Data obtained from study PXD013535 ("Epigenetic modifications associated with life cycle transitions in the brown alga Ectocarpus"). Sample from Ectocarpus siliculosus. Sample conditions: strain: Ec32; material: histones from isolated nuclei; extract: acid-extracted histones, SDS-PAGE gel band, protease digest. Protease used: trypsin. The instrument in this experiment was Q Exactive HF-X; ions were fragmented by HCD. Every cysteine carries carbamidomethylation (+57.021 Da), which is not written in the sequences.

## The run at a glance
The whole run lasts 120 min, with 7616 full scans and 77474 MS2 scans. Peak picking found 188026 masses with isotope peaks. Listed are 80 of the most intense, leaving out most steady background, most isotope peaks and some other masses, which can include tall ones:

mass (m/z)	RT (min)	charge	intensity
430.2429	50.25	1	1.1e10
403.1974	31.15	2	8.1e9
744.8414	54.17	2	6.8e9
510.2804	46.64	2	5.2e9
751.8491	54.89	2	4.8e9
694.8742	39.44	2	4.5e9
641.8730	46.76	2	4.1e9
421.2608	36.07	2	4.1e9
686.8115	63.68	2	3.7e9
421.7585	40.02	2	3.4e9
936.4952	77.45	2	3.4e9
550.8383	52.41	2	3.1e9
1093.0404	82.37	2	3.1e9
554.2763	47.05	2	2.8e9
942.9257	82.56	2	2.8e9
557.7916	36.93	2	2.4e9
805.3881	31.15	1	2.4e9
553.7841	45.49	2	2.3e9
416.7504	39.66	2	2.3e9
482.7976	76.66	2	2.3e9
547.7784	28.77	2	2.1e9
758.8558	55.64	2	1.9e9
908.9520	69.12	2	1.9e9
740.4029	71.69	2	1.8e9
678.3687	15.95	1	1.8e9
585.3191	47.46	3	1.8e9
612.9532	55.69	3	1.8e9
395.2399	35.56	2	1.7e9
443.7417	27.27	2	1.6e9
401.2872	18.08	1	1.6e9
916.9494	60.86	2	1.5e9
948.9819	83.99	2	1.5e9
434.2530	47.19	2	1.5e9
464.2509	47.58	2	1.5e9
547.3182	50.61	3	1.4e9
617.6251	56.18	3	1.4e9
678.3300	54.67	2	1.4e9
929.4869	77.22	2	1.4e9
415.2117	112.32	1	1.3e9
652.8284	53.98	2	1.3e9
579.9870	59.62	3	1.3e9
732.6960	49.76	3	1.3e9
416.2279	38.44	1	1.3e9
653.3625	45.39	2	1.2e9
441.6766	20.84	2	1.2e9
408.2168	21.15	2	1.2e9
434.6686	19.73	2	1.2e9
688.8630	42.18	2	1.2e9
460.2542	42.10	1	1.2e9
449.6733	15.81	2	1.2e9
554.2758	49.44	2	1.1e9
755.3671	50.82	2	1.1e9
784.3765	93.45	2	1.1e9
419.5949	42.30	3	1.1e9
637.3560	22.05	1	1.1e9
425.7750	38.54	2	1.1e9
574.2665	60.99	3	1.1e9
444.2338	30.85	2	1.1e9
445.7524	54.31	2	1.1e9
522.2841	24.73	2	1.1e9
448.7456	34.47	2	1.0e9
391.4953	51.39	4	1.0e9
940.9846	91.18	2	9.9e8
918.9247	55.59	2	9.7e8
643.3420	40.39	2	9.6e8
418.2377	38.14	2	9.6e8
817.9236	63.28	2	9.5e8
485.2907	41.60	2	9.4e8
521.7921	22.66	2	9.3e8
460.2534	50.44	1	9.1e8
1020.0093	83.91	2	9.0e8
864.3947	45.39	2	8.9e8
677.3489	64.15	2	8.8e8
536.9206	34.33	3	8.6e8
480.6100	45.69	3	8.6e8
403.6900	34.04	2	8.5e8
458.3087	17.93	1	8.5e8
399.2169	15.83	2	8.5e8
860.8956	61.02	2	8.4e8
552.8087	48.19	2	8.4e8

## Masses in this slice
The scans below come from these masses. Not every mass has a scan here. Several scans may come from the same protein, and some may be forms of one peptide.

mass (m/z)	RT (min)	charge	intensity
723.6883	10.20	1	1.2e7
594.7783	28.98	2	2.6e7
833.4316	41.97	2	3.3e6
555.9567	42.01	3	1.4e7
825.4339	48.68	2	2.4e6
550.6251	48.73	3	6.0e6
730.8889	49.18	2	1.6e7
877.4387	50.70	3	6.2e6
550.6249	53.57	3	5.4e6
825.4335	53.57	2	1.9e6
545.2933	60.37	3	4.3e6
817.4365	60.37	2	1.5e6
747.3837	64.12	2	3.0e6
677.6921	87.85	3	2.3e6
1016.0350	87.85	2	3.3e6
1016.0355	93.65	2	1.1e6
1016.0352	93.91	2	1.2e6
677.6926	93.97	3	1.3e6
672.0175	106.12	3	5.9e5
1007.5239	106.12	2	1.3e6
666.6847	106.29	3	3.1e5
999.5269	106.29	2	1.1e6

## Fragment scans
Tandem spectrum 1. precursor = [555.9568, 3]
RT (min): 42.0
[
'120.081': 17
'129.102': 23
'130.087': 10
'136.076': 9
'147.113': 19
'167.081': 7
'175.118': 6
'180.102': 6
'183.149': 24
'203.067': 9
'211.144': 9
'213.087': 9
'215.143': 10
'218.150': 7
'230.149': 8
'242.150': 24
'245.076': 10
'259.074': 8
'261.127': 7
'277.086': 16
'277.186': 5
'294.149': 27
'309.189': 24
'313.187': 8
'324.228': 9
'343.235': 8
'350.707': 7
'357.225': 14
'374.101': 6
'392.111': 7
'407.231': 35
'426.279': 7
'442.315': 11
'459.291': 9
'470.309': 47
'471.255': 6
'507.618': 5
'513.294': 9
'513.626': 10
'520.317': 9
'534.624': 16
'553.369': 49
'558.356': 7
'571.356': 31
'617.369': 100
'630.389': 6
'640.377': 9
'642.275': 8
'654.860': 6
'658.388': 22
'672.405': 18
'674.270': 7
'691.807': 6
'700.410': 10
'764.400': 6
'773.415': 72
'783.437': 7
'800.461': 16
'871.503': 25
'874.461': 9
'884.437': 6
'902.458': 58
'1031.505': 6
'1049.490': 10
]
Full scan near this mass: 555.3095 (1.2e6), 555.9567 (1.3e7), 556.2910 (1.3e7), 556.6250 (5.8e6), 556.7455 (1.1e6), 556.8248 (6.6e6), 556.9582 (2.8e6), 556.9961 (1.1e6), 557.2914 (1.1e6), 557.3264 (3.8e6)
Explained peaks:
y1 +K 147.113
y2 +M[+15.9949] 294.149
y3 +L 407.231
y4 +I 520.317
y5 +P 617.369
y5 2+ 309.189
y6 +M[+15.9949] 764.400
b3 +RVT 357.225
b4 +I 470.309
b5 +T 571.356
b6 +S 658.388
b7 +D 773.415
b8 +E 902.458
b9 +M[+15.9949] 1049.490
y1-H2O 129.102
y1-NH3 130.087
y2-CH4SO 230.149
y3-CH4SO 343.235
y5-CH4SO 553.369
y6-CH4SO 700.410
y9-CH4SO 1031.505
b2-NH3 2+ 120.081
b6-H2O 640.377
a4 442.315
a8 874.461
p-CH4SO 3+ 534.624
PI-CO internal 183.149
SD internal 203.067
PI internal 211.144
DE internal 245.076
EM[+15.9949]-H2O internal 259.074
LM[+15.9949] internal 261.127
EM[+15.9949] internal 277.086
PIL internal 324.228
DEM[+15.9949]-H2O internal 374.101
DEM[+15.9949] internal 392.111
Possible identities: {"RVTITSDEM[+15.9949]PILM[+15.9949]K": "99%"}
Source protein: K Homology domain-containing protein (Esi_0037_0044, D8LLL1)

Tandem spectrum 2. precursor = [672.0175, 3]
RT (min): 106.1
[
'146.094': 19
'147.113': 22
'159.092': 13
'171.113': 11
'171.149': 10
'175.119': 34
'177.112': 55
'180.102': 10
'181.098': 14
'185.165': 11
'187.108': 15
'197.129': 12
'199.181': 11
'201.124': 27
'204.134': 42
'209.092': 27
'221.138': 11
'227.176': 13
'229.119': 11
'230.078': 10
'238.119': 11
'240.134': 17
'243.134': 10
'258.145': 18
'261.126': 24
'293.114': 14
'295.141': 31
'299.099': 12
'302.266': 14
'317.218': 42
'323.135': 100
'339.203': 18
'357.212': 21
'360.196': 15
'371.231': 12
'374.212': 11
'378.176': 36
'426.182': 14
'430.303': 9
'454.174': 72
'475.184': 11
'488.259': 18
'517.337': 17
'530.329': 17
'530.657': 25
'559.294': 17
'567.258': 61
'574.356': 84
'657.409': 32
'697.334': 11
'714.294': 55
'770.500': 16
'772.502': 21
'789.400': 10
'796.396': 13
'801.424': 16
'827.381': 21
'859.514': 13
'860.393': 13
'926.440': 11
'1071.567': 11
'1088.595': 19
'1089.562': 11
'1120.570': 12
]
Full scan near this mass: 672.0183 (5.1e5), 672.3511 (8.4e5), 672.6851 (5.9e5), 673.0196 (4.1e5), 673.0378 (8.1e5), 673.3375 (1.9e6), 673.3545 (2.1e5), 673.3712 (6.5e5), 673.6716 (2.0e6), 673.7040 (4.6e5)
Explained peaks:
y1 +K 147.113
y2 +G 204.134
y3 +I 317.218
y4 +I 430.303
y5 +S 517.337
y6 +G 574.356
y11 1088.595
b2 +[-17.0265]-QP 209.092
b4 +GG 323.135
b5 +M 454.174
b6 +L 567.258
b7 +M[+15.9949] 714.294
b8 +L 827.381
b9 +V 926.440
y2-NH3 187.108
y11-NH3 1071.567
a2 181.098
a3 238.119
a4 295.141
a5 426.182
IG internal 171.113
II-CO internal 199.181
SI internal 201.124
II internal 227.176
DN internal 230.078
GSI-H2O internal 240.134
GSI internal 258.145
LM[+15.9949] internal 261.126
VGSI internal 357.212
M[+15.9949]LV internal 360.196
GSII internal 371.231
LM[+15.9949]L internal 374.212
Possible identities: {"[-17.0265]-QPGGMLM[+15.9949]LVDNSVVGSIIGK": "99%"}
Source protein: K Homology domain-containing protein (Esi_0037_0044, D8LLL1)

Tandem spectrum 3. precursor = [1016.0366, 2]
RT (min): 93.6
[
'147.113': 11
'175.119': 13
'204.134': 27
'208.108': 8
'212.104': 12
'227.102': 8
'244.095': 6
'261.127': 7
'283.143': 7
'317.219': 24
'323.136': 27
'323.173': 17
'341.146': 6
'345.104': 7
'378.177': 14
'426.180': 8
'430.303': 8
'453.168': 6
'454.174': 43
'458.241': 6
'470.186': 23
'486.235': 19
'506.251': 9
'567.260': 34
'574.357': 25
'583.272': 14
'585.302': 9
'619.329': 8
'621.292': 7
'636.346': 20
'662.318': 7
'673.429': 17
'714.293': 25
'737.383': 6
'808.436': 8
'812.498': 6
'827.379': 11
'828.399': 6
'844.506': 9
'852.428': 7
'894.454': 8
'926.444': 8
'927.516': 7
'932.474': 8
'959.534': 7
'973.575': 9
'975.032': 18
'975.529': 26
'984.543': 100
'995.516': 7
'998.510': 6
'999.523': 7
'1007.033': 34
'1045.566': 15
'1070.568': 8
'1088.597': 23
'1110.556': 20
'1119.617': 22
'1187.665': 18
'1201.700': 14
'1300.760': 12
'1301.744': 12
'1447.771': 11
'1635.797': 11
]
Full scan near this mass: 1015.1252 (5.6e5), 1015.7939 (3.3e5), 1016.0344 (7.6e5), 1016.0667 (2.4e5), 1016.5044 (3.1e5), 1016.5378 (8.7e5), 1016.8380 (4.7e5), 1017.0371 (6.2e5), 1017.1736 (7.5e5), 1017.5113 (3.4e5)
Compared with scan 2, the neutral mass is about 17.03 Da heavier. The peaks in common include that scan's y1, y2, y3, y4, y6 and y11.
Explained peaks:
y1 +K 147.113
y2 +G 204.134
y3 +I 317.219
y4 +I 430.303
y6 +GS 574.357
y7 +V 673.429
y10 +NSV 973.575
y11 +D 1088.597
y12 +V 1187.665
y13 +L 1300.760
b3 +QPG 283.143
b2-H2O 208.108
b4-NH3 323.136
b5-NH3 454.174
b6-NH3 567.260
b7-NH3 714.293
b8-NH3 827.379
b9-NH3 926.444
p-H2O 2+ 1007.033
PGG internal 212.104
LM[+15.9949] internal 261.127
Possible identities: {"QPGGMLM[+15.9949]LVDNSVVGSIIGK": "99%"}
Source protein: K Homology domain-containing protein (Esi_0037_0044, D8LLL1)

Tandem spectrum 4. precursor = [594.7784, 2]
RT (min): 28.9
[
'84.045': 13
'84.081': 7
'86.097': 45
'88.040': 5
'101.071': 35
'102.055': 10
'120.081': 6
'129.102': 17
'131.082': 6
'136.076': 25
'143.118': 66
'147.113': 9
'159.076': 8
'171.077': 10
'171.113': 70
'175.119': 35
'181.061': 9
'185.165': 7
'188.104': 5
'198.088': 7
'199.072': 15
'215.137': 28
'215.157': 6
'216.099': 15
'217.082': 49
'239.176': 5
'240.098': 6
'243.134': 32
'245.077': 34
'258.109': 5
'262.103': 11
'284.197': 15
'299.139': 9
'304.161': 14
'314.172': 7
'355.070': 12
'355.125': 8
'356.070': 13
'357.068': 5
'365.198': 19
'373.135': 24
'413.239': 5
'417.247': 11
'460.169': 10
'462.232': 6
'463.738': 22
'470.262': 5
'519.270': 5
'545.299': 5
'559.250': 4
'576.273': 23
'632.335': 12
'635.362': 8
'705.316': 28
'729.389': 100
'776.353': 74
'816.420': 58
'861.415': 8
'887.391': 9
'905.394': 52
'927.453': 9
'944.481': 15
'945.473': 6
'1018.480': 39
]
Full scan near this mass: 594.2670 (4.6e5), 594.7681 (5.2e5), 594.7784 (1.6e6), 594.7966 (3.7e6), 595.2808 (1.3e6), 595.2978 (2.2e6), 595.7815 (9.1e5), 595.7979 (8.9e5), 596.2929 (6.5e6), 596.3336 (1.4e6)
Explained peaks:
y1 +R 175.119
y2 +E 304.161
y3 +L 417.247
y4 +Q 545.299
y5 +S 632.335
y6 +P 729.389
y6 2+ 365.198
y7 +S 816.420
y8 +Q 944.481
b2 +DE 245.077
b3 +Q 373.135
b4 +S 460.169
y8-NH3 927.453
y8-H2O 2+ 463.738
b3-H2O 355.125
a1 88.040
a2 217.082
imm E-H2O 84.045
imm L/I 86.097
imm Q 101.071
imm E 102.055
Possible identities: {"DEQSPSQLER": "99%"}
Source protein: K Homology domain-containing protein (Esi_0037_0044, D8LLL1)
Probably co-isolated: AVLEAENSAER, charge 2, m/z 594.80; its peaks: b2 171.113, b3 284.197, b4 413.239, y4 462.232, y5 576.273, y6 705.316, y7 776.353, y8 905.394, y9 1018.480

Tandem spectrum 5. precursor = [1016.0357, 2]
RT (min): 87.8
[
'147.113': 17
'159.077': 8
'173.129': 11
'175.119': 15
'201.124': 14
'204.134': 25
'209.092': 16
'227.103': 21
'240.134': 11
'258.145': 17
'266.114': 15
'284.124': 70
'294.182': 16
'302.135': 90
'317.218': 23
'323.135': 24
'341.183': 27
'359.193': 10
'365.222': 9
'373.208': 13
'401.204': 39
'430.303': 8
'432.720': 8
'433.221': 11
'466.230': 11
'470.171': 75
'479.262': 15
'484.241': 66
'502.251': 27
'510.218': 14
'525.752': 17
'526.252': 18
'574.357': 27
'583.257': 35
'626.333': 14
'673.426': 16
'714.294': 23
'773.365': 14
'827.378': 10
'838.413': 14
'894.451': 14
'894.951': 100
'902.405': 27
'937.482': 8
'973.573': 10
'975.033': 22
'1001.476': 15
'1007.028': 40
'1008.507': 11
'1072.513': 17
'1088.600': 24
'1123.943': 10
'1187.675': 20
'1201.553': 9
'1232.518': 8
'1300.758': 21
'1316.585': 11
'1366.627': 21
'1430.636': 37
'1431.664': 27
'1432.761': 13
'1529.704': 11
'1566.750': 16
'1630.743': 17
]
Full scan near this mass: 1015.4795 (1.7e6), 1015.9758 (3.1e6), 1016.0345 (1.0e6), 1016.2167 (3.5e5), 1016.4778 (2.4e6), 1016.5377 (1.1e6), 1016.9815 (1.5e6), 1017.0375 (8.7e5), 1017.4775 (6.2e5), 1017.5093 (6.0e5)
Same precursor as scan 3, but 6 min earlier. A modification may sit on another residue here, which would move the fragments between the two sites. Shared peaks include scan 3's y3, y4, y6, y7, y10, y11, y12 and y13.
Explained peaks:
y1 +K 147.113
y2 +G 204.134
y3 +I 317.218
y4 +I 430.303
y6 +GS 574.357
y7 +V 673.426
y10 +NSV 973.573
y11 +D 1088.600
y12 +V 1187.675
y13 +L 1300.758
b2-NH3 209.092
b3-NH3 266.114
b4-NH3 323.135
b5-NH3 470.171
b6-NH3 583.257
b7-NH3 714.294
b8-NH3 827.378
p-H2O 2+ 1007.028
GSI-H2O internal 240.134
GSI internal 258.145
Possible identities: {"QPGGM[+15.9949]LMLVDNSVVGSIIGK": "99%"}
Source protein: K Homology domain-containing protein (Esi_0037_0044, D8LLL1)

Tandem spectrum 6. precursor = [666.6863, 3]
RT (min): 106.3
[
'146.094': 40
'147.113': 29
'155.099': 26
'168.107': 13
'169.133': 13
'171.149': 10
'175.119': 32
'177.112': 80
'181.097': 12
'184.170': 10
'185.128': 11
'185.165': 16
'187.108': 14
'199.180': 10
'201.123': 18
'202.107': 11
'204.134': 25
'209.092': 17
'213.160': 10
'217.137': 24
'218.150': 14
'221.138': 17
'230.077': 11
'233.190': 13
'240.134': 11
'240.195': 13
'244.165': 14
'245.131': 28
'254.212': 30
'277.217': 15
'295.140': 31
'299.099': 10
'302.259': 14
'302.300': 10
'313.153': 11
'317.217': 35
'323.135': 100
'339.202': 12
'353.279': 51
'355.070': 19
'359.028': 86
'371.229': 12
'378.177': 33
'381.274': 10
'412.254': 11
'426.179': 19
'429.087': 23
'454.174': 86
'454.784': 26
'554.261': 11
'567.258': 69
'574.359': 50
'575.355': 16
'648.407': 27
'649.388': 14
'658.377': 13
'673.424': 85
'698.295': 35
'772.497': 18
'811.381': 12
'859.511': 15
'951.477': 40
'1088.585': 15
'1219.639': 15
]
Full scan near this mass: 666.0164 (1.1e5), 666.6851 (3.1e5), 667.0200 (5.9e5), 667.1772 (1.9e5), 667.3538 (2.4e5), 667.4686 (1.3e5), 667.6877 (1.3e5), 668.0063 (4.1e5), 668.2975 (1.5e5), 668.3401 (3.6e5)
Compared with scan 2, this peptide measures about 15.99 Da lighter. The peaks in common include that scan's b4, b5, b6, y1, y2, y3, y6 and y11. Shifted by that mass: that scan's b7 to 698.295, b8 to 811.381.
Explained peaks:
y1 +K 147.113
y2 +G 204.134
y3 +I 317.217
y6 +GSI 574.359
y7 +V 673.424
y8 +V 772.497
y11 +DNS 1088.585
b2 +[-17.0265]-QP 209.092
b4 +GG 323.135
b5 +M 454.174
b6 +L 567.258
b7 +M 698.295
b8 +L 811.381
y2-NH3 187.108
a2 181.097
a4 295.140
a5 426.179
GSII internal 371.229
Possible identities: {"[-17.0265]-QPGGMLMLVDNSVVGSIIGK": "99%"}
Source protein: K Homology domain-containing protein (Esi_0037_0044, D8LLL1)

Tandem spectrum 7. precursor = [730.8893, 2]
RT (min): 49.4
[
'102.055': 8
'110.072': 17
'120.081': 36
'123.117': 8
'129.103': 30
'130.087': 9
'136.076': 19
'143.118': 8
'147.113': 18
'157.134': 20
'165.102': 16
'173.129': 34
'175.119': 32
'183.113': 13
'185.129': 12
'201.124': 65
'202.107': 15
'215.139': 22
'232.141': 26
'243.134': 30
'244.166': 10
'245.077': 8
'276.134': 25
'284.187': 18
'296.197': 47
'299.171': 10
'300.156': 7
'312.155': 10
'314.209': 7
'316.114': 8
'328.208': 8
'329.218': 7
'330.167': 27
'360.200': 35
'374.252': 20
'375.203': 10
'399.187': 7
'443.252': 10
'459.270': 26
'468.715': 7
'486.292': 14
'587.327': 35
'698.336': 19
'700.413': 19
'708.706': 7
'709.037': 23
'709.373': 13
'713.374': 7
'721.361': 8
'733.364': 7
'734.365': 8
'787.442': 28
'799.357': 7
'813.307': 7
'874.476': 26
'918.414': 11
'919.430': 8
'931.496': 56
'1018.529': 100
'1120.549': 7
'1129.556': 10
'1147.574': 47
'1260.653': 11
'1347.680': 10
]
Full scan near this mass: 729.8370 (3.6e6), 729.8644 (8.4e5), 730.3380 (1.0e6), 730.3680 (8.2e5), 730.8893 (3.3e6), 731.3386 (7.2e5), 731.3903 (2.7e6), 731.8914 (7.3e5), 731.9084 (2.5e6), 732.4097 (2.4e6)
Explained peaks:
y1 +R 175.119
y2 +G 232.141
y3 +Q 360.200
y4 +V 459.270
y5 +Q 587.327
y6 +I 700.413
y7 +S 787.442
y8 +S 874.476
y9 +G 931.496
y10 +S 1018.529
y11 +E 1147.574
y12 +L 1260.653
y13 +S 1347.680
b2 +IS 201.124
b3 +L 314.209
b4 +E 443.252
y11-H2O 1129.556
b2-H2O 183.113
b3-H2O 296.197
a2 173.129
LE-CO internal 215.139
LE internal 243.134
SLE-H2O internal 312.155
SLE internal 330.167
imm E 102.055
Possible identities: {"ISLESGSSIQVQGR": "99%"}
Source protein: K Homology domain-containing protein (Esi_0037_0044, D8LLL1)

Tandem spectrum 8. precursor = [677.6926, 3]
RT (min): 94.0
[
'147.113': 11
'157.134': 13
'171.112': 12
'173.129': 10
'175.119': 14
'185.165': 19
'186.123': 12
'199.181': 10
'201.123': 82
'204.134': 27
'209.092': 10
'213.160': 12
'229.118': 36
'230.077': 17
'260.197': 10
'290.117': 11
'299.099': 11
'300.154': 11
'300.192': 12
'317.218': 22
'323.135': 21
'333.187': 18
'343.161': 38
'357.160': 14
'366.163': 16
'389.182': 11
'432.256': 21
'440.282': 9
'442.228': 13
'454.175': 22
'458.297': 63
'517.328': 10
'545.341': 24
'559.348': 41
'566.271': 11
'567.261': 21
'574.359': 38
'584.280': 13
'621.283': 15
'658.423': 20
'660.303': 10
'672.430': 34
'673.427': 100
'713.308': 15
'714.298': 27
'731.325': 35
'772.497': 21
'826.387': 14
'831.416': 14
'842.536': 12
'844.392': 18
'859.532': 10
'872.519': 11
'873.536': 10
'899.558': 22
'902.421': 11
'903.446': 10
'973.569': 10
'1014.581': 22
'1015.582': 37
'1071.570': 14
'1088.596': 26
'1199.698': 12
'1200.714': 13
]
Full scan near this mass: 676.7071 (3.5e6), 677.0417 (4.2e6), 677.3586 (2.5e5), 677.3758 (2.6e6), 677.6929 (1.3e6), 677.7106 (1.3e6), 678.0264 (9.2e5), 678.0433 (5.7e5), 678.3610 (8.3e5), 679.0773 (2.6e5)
The same neutral mass as scan 5, in a different charge state, but 6 min later. A modification may sit on another residue here, which would move the fragments between the two sites. The peaks in common include scan 5's y1, y2, y3, y6, y7, y10 and y11.
Explained peaks:
y1 +K 147.113
y2 +G 204.134
y3 +I 317.218
y5 +SI 517.328
y6 +G 574.359
y7 +V 673.427
y8 +V 772.497
y9 +S 859.532
y10 +N 973.569
y11 +D 1088.596
b6 584.280
b7 +M[+15.9949] 731.325
b8 +L 844.392
y2-H2O 186.123
y3-NH3 300.192
y11-NH3 1071.570
b2-NH3 209.092
b4-NH3 323.135
b5-NH3 454.175
b6-H2O 566.271
b6-NH3 567.261
b7-H2O 713.308
b7-NH3 714.298
b8-H2O 826.387
LVDN internal 442.228
Possible identities: {"QPGGMLM[+15.9949]LVDNSVVGSIIGK": "99%"}
Source protein: K Homology domain-containing protein (Esi_0037_0044, D8LLL1)
Probably co-isolated: LVGDVGTTLETADVLLVGTR, charge 3, m/z 677.04; its peaks: y1 175.119, b2 213.160, y3 333.187, y4 432.256, y5 545.341, y6 658.423, y8 872.519

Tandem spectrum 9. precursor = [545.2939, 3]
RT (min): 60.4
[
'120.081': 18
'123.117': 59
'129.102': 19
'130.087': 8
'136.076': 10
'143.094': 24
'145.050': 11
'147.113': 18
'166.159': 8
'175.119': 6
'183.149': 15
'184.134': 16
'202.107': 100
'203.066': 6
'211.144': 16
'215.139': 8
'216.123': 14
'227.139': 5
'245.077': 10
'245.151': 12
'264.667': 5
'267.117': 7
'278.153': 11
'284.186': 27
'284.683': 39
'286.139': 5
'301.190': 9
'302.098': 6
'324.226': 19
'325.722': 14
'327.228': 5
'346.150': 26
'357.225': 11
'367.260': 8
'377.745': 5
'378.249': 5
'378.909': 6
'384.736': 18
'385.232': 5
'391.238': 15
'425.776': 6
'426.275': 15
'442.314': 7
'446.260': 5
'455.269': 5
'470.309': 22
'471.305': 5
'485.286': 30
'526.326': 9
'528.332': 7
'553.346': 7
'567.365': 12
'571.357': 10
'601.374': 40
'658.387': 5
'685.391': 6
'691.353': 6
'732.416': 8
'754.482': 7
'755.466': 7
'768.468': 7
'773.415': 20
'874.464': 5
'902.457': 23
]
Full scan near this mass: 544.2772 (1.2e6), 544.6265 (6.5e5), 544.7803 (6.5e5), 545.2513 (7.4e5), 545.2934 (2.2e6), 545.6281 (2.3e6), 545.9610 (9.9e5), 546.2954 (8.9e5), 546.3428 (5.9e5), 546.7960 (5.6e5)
Relative to scan 1, the neutral mass is about 31.99 Da lighter. The peaks in common include scan 1's b3, b4, b5, b6, b7, b8 and y1. Moved by the same mass: that scan's y6 to 732.416.
Explained peaks:
y1 +K 147.113
y2 +M 278.153
y3 +L 391.238
y5 +PI 601.374
y5 2+ 301.190
y6 +M 732.416
b3 +RVT 357.225
b4 +I 470.309
b5 +T 571.357
b6 +S 658.387
b7 +D 773.415
b8 +E 902.457
y1-H2O 129.102
y1-NH3 130.087
b2-NH3 2+ 120.081
b5-H2O 553.346
a4 442.314
a8 874.464
PIL internal 324.226
MPIL internal 455.269
Possible identities: {"RVTITSDEMPILMK": "99%"}
Source protein: K Homology domain-containing protein (Esi_0037_0044, D8LLL1)

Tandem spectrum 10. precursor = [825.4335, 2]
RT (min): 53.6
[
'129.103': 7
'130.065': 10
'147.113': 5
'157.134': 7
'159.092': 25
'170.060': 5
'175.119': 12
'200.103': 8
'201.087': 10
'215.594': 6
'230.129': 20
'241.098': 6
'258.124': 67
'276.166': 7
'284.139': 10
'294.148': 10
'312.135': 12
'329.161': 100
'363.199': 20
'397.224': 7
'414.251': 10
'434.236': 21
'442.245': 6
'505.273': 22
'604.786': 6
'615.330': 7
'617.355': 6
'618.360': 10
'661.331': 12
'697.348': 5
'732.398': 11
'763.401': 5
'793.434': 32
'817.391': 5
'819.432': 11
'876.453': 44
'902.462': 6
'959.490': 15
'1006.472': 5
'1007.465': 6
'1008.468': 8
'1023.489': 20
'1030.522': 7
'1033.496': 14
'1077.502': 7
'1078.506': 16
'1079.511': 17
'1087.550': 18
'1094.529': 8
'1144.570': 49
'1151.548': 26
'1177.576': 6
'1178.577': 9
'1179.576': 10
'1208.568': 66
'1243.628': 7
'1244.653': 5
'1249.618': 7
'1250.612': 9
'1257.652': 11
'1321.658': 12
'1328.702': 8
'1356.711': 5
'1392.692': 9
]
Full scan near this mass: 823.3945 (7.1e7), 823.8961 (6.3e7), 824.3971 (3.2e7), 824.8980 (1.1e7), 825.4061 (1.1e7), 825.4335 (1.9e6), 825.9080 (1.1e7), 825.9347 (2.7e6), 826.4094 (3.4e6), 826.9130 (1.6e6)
Relative to scan 1, this peptide measures about 16.00 Da lighter. The peaks in common include scan 1's b8, y1 and y2. Moved by the same mass: scan 1's b9 to 1033.496.
Explained peaks:
y1 +K 147.113
y2 +M[+15.9949] 294.148
y9 1079.511
b8 902.462
b9 +M 1033.496
b11 +PI 1243.628
b12 +L 1356.711
y1-H2O 129.103
p-CH4SO 2+ 793.434
Possible identities: {"RVTITSDEMPILM[+15.9949]K": "90%"}
Source protein: K Homology domain-containing protein (Esi_0037_0044, D8LLL1)
Probably co-isolated: WAALGGAM[+15.9949]GSNLAASTR, charge 2, m/z 825.41; its peaks: y1 175.119, b2 258.124, y2 276.166, b3 329.161, y3 363.199, y4 434.236, b4 442.245, y5 505.273, y6 618.360, y7 732.398, y8 819.432, y9 876.453, y10 1023.489, y11 1094.529, y12 1151.548, y13 1208.568, y14 1321.658, y15 1392.692

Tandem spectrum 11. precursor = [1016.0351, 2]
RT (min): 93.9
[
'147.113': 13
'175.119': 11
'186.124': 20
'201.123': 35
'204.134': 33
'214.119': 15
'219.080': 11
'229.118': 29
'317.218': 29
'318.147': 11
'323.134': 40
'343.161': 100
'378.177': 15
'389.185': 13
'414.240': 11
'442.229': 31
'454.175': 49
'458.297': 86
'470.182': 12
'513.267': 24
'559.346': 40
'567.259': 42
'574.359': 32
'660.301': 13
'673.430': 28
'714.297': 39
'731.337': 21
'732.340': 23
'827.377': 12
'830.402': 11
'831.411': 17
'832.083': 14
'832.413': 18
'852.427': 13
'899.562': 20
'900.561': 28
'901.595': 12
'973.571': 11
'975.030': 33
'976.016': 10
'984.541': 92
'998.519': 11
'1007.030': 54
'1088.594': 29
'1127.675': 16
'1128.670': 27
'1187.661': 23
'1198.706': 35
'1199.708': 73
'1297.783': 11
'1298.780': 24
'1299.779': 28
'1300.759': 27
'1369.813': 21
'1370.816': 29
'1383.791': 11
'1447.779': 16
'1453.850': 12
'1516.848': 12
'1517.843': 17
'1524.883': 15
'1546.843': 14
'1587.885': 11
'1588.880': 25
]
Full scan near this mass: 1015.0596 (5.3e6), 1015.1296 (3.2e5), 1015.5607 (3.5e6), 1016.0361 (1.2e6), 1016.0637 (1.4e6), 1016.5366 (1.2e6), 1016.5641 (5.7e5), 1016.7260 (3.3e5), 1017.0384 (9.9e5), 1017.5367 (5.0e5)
Same neutral mass as scan 8, in a different charge state and at about the same time. Recurring here: scan 8's y1, y2, y3, y6, y7, y10 and y11.
Explained peaks:
y1 +K 147.113
y2 +G 204.134
y3 +I 317.218
y6 +GSI 574.359
y7 +V 673.430
y10 +NSV 973.571
y11 +D 1088.594
y12 +V 1187.661
y13 +L 1300.759
y14 +M[+15.9949] 1447.779
y2-H2O 186.124
y14-CH4SO 1383.791
b4-NH3 323.134
b5-NH3 454.175
b6-NH3 567.259
b7-NH3 714.297
b8-NH3 827.377
p-H2O 2+ 1007.030
LVDN internal 442.229
Possible identities: {"QPGGMLM[+15.9949]LVDNSVVGSIIGK": "99%"}
Source protein: K Homology domain-containing protein (Esi_0037_0044, D8LLL1)

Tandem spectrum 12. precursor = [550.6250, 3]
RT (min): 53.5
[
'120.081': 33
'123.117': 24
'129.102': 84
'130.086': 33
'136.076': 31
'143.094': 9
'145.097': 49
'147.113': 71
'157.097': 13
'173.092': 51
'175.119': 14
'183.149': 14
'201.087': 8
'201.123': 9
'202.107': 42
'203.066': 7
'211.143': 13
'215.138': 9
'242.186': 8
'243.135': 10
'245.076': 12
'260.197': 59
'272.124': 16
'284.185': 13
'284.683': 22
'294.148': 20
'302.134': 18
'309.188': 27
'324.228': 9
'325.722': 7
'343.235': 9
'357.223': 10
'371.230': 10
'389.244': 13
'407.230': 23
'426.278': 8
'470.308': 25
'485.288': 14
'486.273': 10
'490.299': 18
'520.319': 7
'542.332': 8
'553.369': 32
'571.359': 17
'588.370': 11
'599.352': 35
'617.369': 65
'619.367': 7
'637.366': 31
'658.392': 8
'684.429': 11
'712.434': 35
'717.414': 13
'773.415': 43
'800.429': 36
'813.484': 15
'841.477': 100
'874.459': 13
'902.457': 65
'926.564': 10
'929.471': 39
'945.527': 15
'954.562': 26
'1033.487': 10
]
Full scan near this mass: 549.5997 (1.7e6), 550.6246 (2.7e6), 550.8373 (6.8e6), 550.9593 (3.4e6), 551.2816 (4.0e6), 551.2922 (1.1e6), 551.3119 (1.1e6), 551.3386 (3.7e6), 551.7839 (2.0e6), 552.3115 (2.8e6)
Same neutral mass as scan 10, at another charge and at about the same time. Recurring here: scan 10's b8, y1 and y2.
Explained peaks:
y1 +K 147.113
y2 +M[+15.9949] 294.148
y3 +L 407.230
y4 +I 520.319
y5 +P 617.369
y5 2+ 309.188
b3 +RVT 357.223
b4 +I 470.308
b5 +T 571.359
b6 +S 658.392
b7 +D 773.415
b8 +E 902.457
y1-H2O 129.102
y1-NH3 130.086
y3-CH4SO 343.235
y5-CH4SO 553.369
b2-NH3 2+ 120.081
a8 874.459
PIL internal 324.228
Possible identities: {"RVTITSDEMPILM[+15.9949]K": "99%"}
Source protein: K Homology domain-containing protein (Esi_0037_0044, D8LLL1)
Probably co-isolated: RDTLLLELK, charge 2, m/z 550.84; its peaks: y2 260.197, b5 599.352, b6 712.434, b7 841.477, b8 954.562

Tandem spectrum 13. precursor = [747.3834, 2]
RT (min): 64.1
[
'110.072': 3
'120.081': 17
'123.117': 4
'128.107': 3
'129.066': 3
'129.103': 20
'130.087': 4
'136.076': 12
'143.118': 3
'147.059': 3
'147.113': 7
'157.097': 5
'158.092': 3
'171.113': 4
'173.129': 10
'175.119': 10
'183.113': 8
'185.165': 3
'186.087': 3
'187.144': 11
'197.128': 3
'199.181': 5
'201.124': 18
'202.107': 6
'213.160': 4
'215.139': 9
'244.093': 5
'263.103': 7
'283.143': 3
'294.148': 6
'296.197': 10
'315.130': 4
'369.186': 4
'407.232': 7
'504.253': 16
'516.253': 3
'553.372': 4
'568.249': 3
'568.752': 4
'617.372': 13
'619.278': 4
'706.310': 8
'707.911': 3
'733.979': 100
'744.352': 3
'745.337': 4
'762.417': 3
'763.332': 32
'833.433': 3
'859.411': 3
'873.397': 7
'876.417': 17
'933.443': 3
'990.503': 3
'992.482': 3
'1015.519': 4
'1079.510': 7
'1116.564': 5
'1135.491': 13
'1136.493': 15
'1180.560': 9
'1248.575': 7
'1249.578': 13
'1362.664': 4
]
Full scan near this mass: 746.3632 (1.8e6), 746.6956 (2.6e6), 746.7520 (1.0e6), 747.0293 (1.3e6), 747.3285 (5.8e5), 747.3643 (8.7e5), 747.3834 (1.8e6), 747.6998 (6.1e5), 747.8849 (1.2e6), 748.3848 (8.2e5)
Compared with scan 10, this peptide measures about 156.10 Da lighter. Shared peaks include scan 10's y1, y2 and y9.
Explained peaks:
y1 +K 147.113
y2 +M[+15.9949] 294.148
y3 +L 407.232
y5 +PI 617.372
y8 +DEM 992.482
y9 +S 1079.510
y10 +T 1180.560
b2 +VT 201.124
y1-H2O 129.103
y1-NH3 130.087
y5-CH4SO 553.372
y9-CH4SO 1015.519
y10-CH4SO 1116.564
b2-H2O 183.113
b3-H2O 296.197
a2 173.129
Possible identities: {"VTITSDEMPILM[+15.9949]K": "99%"}
Source protein: K Homology domain-containing protein (Esi_0037_0044, D8LLL1)
Probably co-isolated: KGVQDSEEFDLIIGSDGANSR, charge 3, m/z 746.36; its peaks: y1 175.119, y5 504.253, y6 619.278, y7 706.310, b7 744.352, y8 763.332, b8 873.397, y9 876.417, b10 1135.491, b11 1248.575

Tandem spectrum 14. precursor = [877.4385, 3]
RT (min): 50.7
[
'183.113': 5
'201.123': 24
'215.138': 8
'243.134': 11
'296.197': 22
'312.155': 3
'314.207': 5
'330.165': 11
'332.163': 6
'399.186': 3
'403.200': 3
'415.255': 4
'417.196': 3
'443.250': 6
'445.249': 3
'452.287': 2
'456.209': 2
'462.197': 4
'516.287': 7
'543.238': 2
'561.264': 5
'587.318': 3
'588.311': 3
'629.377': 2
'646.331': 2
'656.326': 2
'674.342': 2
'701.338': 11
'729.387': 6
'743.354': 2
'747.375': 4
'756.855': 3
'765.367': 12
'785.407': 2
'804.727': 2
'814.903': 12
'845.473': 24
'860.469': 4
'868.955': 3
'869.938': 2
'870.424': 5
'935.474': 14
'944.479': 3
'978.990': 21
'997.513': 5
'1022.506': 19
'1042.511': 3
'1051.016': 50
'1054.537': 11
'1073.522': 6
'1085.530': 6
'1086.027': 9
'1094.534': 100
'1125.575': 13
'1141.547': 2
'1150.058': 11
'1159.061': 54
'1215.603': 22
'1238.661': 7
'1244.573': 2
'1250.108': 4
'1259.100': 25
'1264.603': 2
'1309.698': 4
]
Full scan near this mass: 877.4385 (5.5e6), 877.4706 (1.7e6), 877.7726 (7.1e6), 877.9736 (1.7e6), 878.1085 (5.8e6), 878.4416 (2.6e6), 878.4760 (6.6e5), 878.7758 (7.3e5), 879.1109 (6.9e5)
Against scan 7, this peptide measures about 1169.53 Da heavier. Recurring here: that scan's b2, b3 and b4.
Explained peaks:
y6 729.387
y8 +QS 944.479
y9 +E 1073.522
y12 2+ +GRD 701.338
y13 2+ +Q 765.367
y14 2+ +V 814.903
y16 2+ +IQ 935.474
y17 2+ +S 978.990
y18 2+ +S 1022.506
y19 2+ +G 1051.016
y20 2+ +S 1094.534
y21 2+ +E 1159.061
y22 2+ +L 1215.603
b2 +IS 201.123
b3 +L 314.207
b4 +E 443.250
y13-NH3 2+ 756.855
y15-NH3 2+ 870.424
y19-NH3 2+ 1042.511
y20-H2O 2+ 1085.530
y20-NH3 2+ 1086.027
y21-H2O 2+ 1150.058
y23-H2O 2+ 1250.108
b2-H2O 183.113
b3-H2O 296.197
b7-H2O 656.326
b8-H2O 743.354
a4 415.255
LE-CO internal 215.138
LE internal 243.134
SLE-H2O internal 312.155
SLE internal 330.165
SLES internal 417.196
Possible identities: {"ISLESGSSIQVQGRDEQSPSQLER": "99%"}
Source protein: K Homology domain-containing protein (Esi_0037_0044, D8LLL1)

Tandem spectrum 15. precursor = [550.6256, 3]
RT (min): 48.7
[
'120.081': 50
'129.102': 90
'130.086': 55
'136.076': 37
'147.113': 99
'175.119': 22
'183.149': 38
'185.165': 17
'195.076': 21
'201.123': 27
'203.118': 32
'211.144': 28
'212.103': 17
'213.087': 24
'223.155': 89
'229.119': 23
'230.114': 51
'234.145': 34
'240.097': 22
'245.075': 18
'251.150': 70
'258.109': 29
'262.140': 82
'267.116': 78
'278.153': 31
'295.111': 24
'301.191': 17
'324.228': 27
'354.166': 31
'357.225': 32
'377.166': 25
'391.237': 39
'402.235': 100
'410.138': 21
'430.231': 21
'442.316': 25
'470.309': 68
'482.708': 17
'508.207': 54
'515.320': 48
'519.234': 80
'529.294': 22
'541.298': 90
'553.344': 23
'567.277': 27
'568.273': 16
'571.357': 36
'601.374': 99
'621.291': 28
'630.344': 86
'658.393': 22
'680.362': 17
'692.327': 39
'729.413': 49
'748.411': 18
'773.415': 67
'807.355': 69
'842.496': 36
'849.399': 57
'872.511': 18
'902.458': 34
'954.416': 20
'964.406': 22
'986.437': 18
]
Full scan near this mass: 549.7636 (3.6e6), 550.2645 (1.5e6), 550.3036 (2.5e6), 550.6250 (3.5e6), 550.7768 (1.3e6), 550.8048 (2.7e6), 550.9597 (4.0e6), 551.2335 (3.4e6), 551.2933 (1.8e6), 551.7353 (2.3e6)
The same precursor as scan 12, but 5 min earlier. A modification may sit on another residue here, which would move the fragments between the two sites. Shared peaks include scan 12's b3, b4, b5, b6, b7, b8 and y1.
Explained peaks:
y1 +K 147.113
y2 +M 278.153
y3 +L 391.237
y5 +PI 601.374
y5 2+ 301.191
y6 +M[+15.9949] 748.411
b3 +RVT 357.225
b4 +I 470.309
b5 +T 571.357
b6 +S 658.393
b7 +D 773.415
b8 +E 902.458
y1-H2O 129.102
y1-NH3 130.086
b2-NH3 2+ 120.081
b5-H2O 553.344
a4 442.316
p-CH4SO 3+ 529.294
PIL internal 324.228
Possible identities: {"RVTITSDEM[+15.9949]PILMK": "99%"}
Source protein: K Homology domain-containing protein (Esi_0037_0044, D8LLL1)
Probably co-isolated: M[+15.9949]FDAIMDDK, charge 2, m/z 551.23; its peaks: y2 262.140, b2 295.111, y3 377.166, b3 410.138, y4 508.207, y5 621.291, y6 692.327, y7 807.355

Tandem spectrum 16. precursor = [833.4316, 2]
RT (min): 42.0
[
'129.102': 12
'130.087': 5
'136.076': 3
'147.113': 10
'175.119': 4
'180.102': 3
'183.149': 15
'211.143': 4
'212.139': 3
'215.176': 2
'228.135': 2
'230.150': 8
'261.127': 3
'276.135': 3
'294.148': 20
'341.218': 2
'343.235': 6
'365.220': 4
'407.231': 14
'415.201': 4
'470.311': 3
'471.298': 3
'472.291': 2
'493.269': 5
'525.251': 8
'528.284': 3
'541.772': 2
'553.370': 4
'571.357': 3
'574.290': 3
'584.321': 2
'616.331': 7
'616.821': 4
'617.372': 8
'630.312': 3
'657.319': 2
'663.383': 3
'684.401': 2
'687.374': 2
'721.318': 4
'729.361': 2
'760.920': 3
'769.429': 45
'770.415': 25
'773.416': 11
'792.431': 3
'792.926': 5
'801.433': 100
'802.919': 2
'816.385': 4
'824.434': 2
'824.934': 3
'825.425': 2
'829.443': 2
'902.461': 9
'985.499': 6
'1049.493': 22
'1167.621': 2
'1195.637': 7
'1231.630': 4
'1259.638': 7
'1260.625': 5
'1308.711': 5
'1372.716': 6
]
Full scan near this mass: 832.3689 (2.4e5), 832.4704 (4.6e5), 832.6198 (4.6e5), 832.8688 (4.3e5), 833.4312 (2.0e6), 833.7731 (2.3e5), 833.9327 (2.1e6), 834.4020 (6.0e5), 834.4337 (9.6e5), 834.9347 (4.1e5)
The same neutral mass as scan 1, at another charge and at about the same time. Recurring here: that scan's b5, b7, b8, b9, y1, y2, y3 and y5.
Explained peaks:
y1 +K 147.113
y2 +M[+15.9949] 294.148
y3 +L 407.231
y5 +PI 617.372
b4 470.311
b5 +T 571.357
b7 +SD 773.416
b8 +E 902.461
b9 +M[+15.9949] 1049.493
b9 2+ 525.251
b11 +PI 1259.638
b12 +L 1372.716
y1-H2O 129.102
y1-NH3 130.087
y2-CH4SO 230.150
y3-CH4SO 343.235
y5-CH4SO 553.370
b9-CH4SO 985.499
b11-CH4SO 1195.637
b12-CH4SO 1308.711
a11 1231.630
p-CH4SO 2+ 801.433
p-H2O 2+ 824.434
p-H2O 2+ isotope 824.934
Possible identities: {"RVTITSDEM[+15.9949]PILM[+15.9949]K": "99%"}
Source protein: K Homology domain-containing protein (Esi_0037_0044, D8LLL1)

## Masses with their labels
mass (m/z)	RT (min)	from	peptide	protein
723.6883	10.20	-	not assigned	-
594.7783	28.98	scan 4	DEQSPSQLER	K Homology domain-containing protein (D8LLL1)
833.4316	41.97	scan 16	RVTITSDEM[+15.9949]PILM[+15.9949]K	K Homology domain-containing protein (D8LLL1)
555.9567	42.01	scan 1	RVTITSDEM[+15.9949]PILM[+15.9949]K	K Homology domain-containing protein (D8LLL1)
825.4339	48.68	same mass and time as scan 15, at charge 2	RVTITSDEM[+15.9949]PILMK	K Homology domain-containing protein (D8LLL1)
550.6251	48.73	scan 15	RVTITSDEM[+15.9949]PILMK	K Homology domain-containing protein (D8LLL1)
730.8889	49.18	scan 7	ISLESGSSIQVQGR	K Homology domain-containing protein (D8LLL1)
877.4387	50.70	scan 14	ISLESGSSIQVQGRDEQSPSQLER	K Homology domain-containing protein (D8LLL1)
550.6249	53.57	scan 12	RVTITSDEMPILM[+15.9949]K	K Homology domain-containing protein (D8LLL1)
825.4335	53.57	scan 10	RVTITSDEMPILM[+15.9949]K	K Homology domain-containing protein (D8LLL1)
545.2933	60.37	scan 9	RVTITSDEMPILMK	K Homology domain-containing protein (D8LLL1)
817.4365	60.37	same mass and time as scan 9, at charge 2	RVTITSDEMPILMK	K Homology domain-containing protein (D8LLL1)
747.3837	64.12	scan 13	VTITSDEMPILM[+15.9949]K	K Homology domain-containing protein (D8LLL1)
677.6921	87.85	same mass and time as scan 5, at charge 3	QPGGM[+15.9949]LMLVDNSVVGSIIGK	K Homology domain-containing protein (D8LLL1)
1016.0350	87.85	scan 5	QPGGM[+15.9949]LMLVDNSVVGSIIGK	K Homology domain-containing protein (D8LLL1)
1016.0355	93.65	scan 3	QPGGMLM[+15.9949]LVDNSVVGSIIGK	K Homology domain-containing protein (D8LLL1)
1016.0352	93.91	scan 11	QPGGMLM[+15.9949]LVDNSVVGSIIGK	K Homology domain-containing protein (D8LLL1)
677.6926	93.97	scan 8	QPGGMLM[+15.9949]LVDNSVVGSIIGK	K Homology domain-containing protein (D8LLL1)
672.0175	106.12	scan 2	[-17.0265]-QPGGMLM[+15.9949]LVDNSVVGSIIGK	K Homology domain-containing protein (D8LLL1)
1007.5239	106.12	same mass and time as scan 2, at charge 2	[-17.0265]-QPGGMLM[+15.9949]LVDNSVVGSIIGK	K Homology domain-containing protein (D8LLL1)
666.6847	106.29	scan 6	[-17.0265]-QPGGMLMLVDNSVVGSIIGK	K Homology domain-containing protein (D8LLL1)
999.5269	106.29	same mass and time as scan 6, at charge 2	[-17.0265]-QPGGMLMLVDNSVVGSIIGK	K Homology domain-containing protein (D8LLL1)

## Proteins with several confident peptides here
- Scans 1, 2, 3, 4, 5, 6, 7, 8, 9, 10, 11, 12, 13, 14, 15 and 16: 6 peptides of K Homology domain-containing protein (Esi_0037_0044, D8LLL1). These scans cover residues 569-588 and 596-633 of its 762 residues.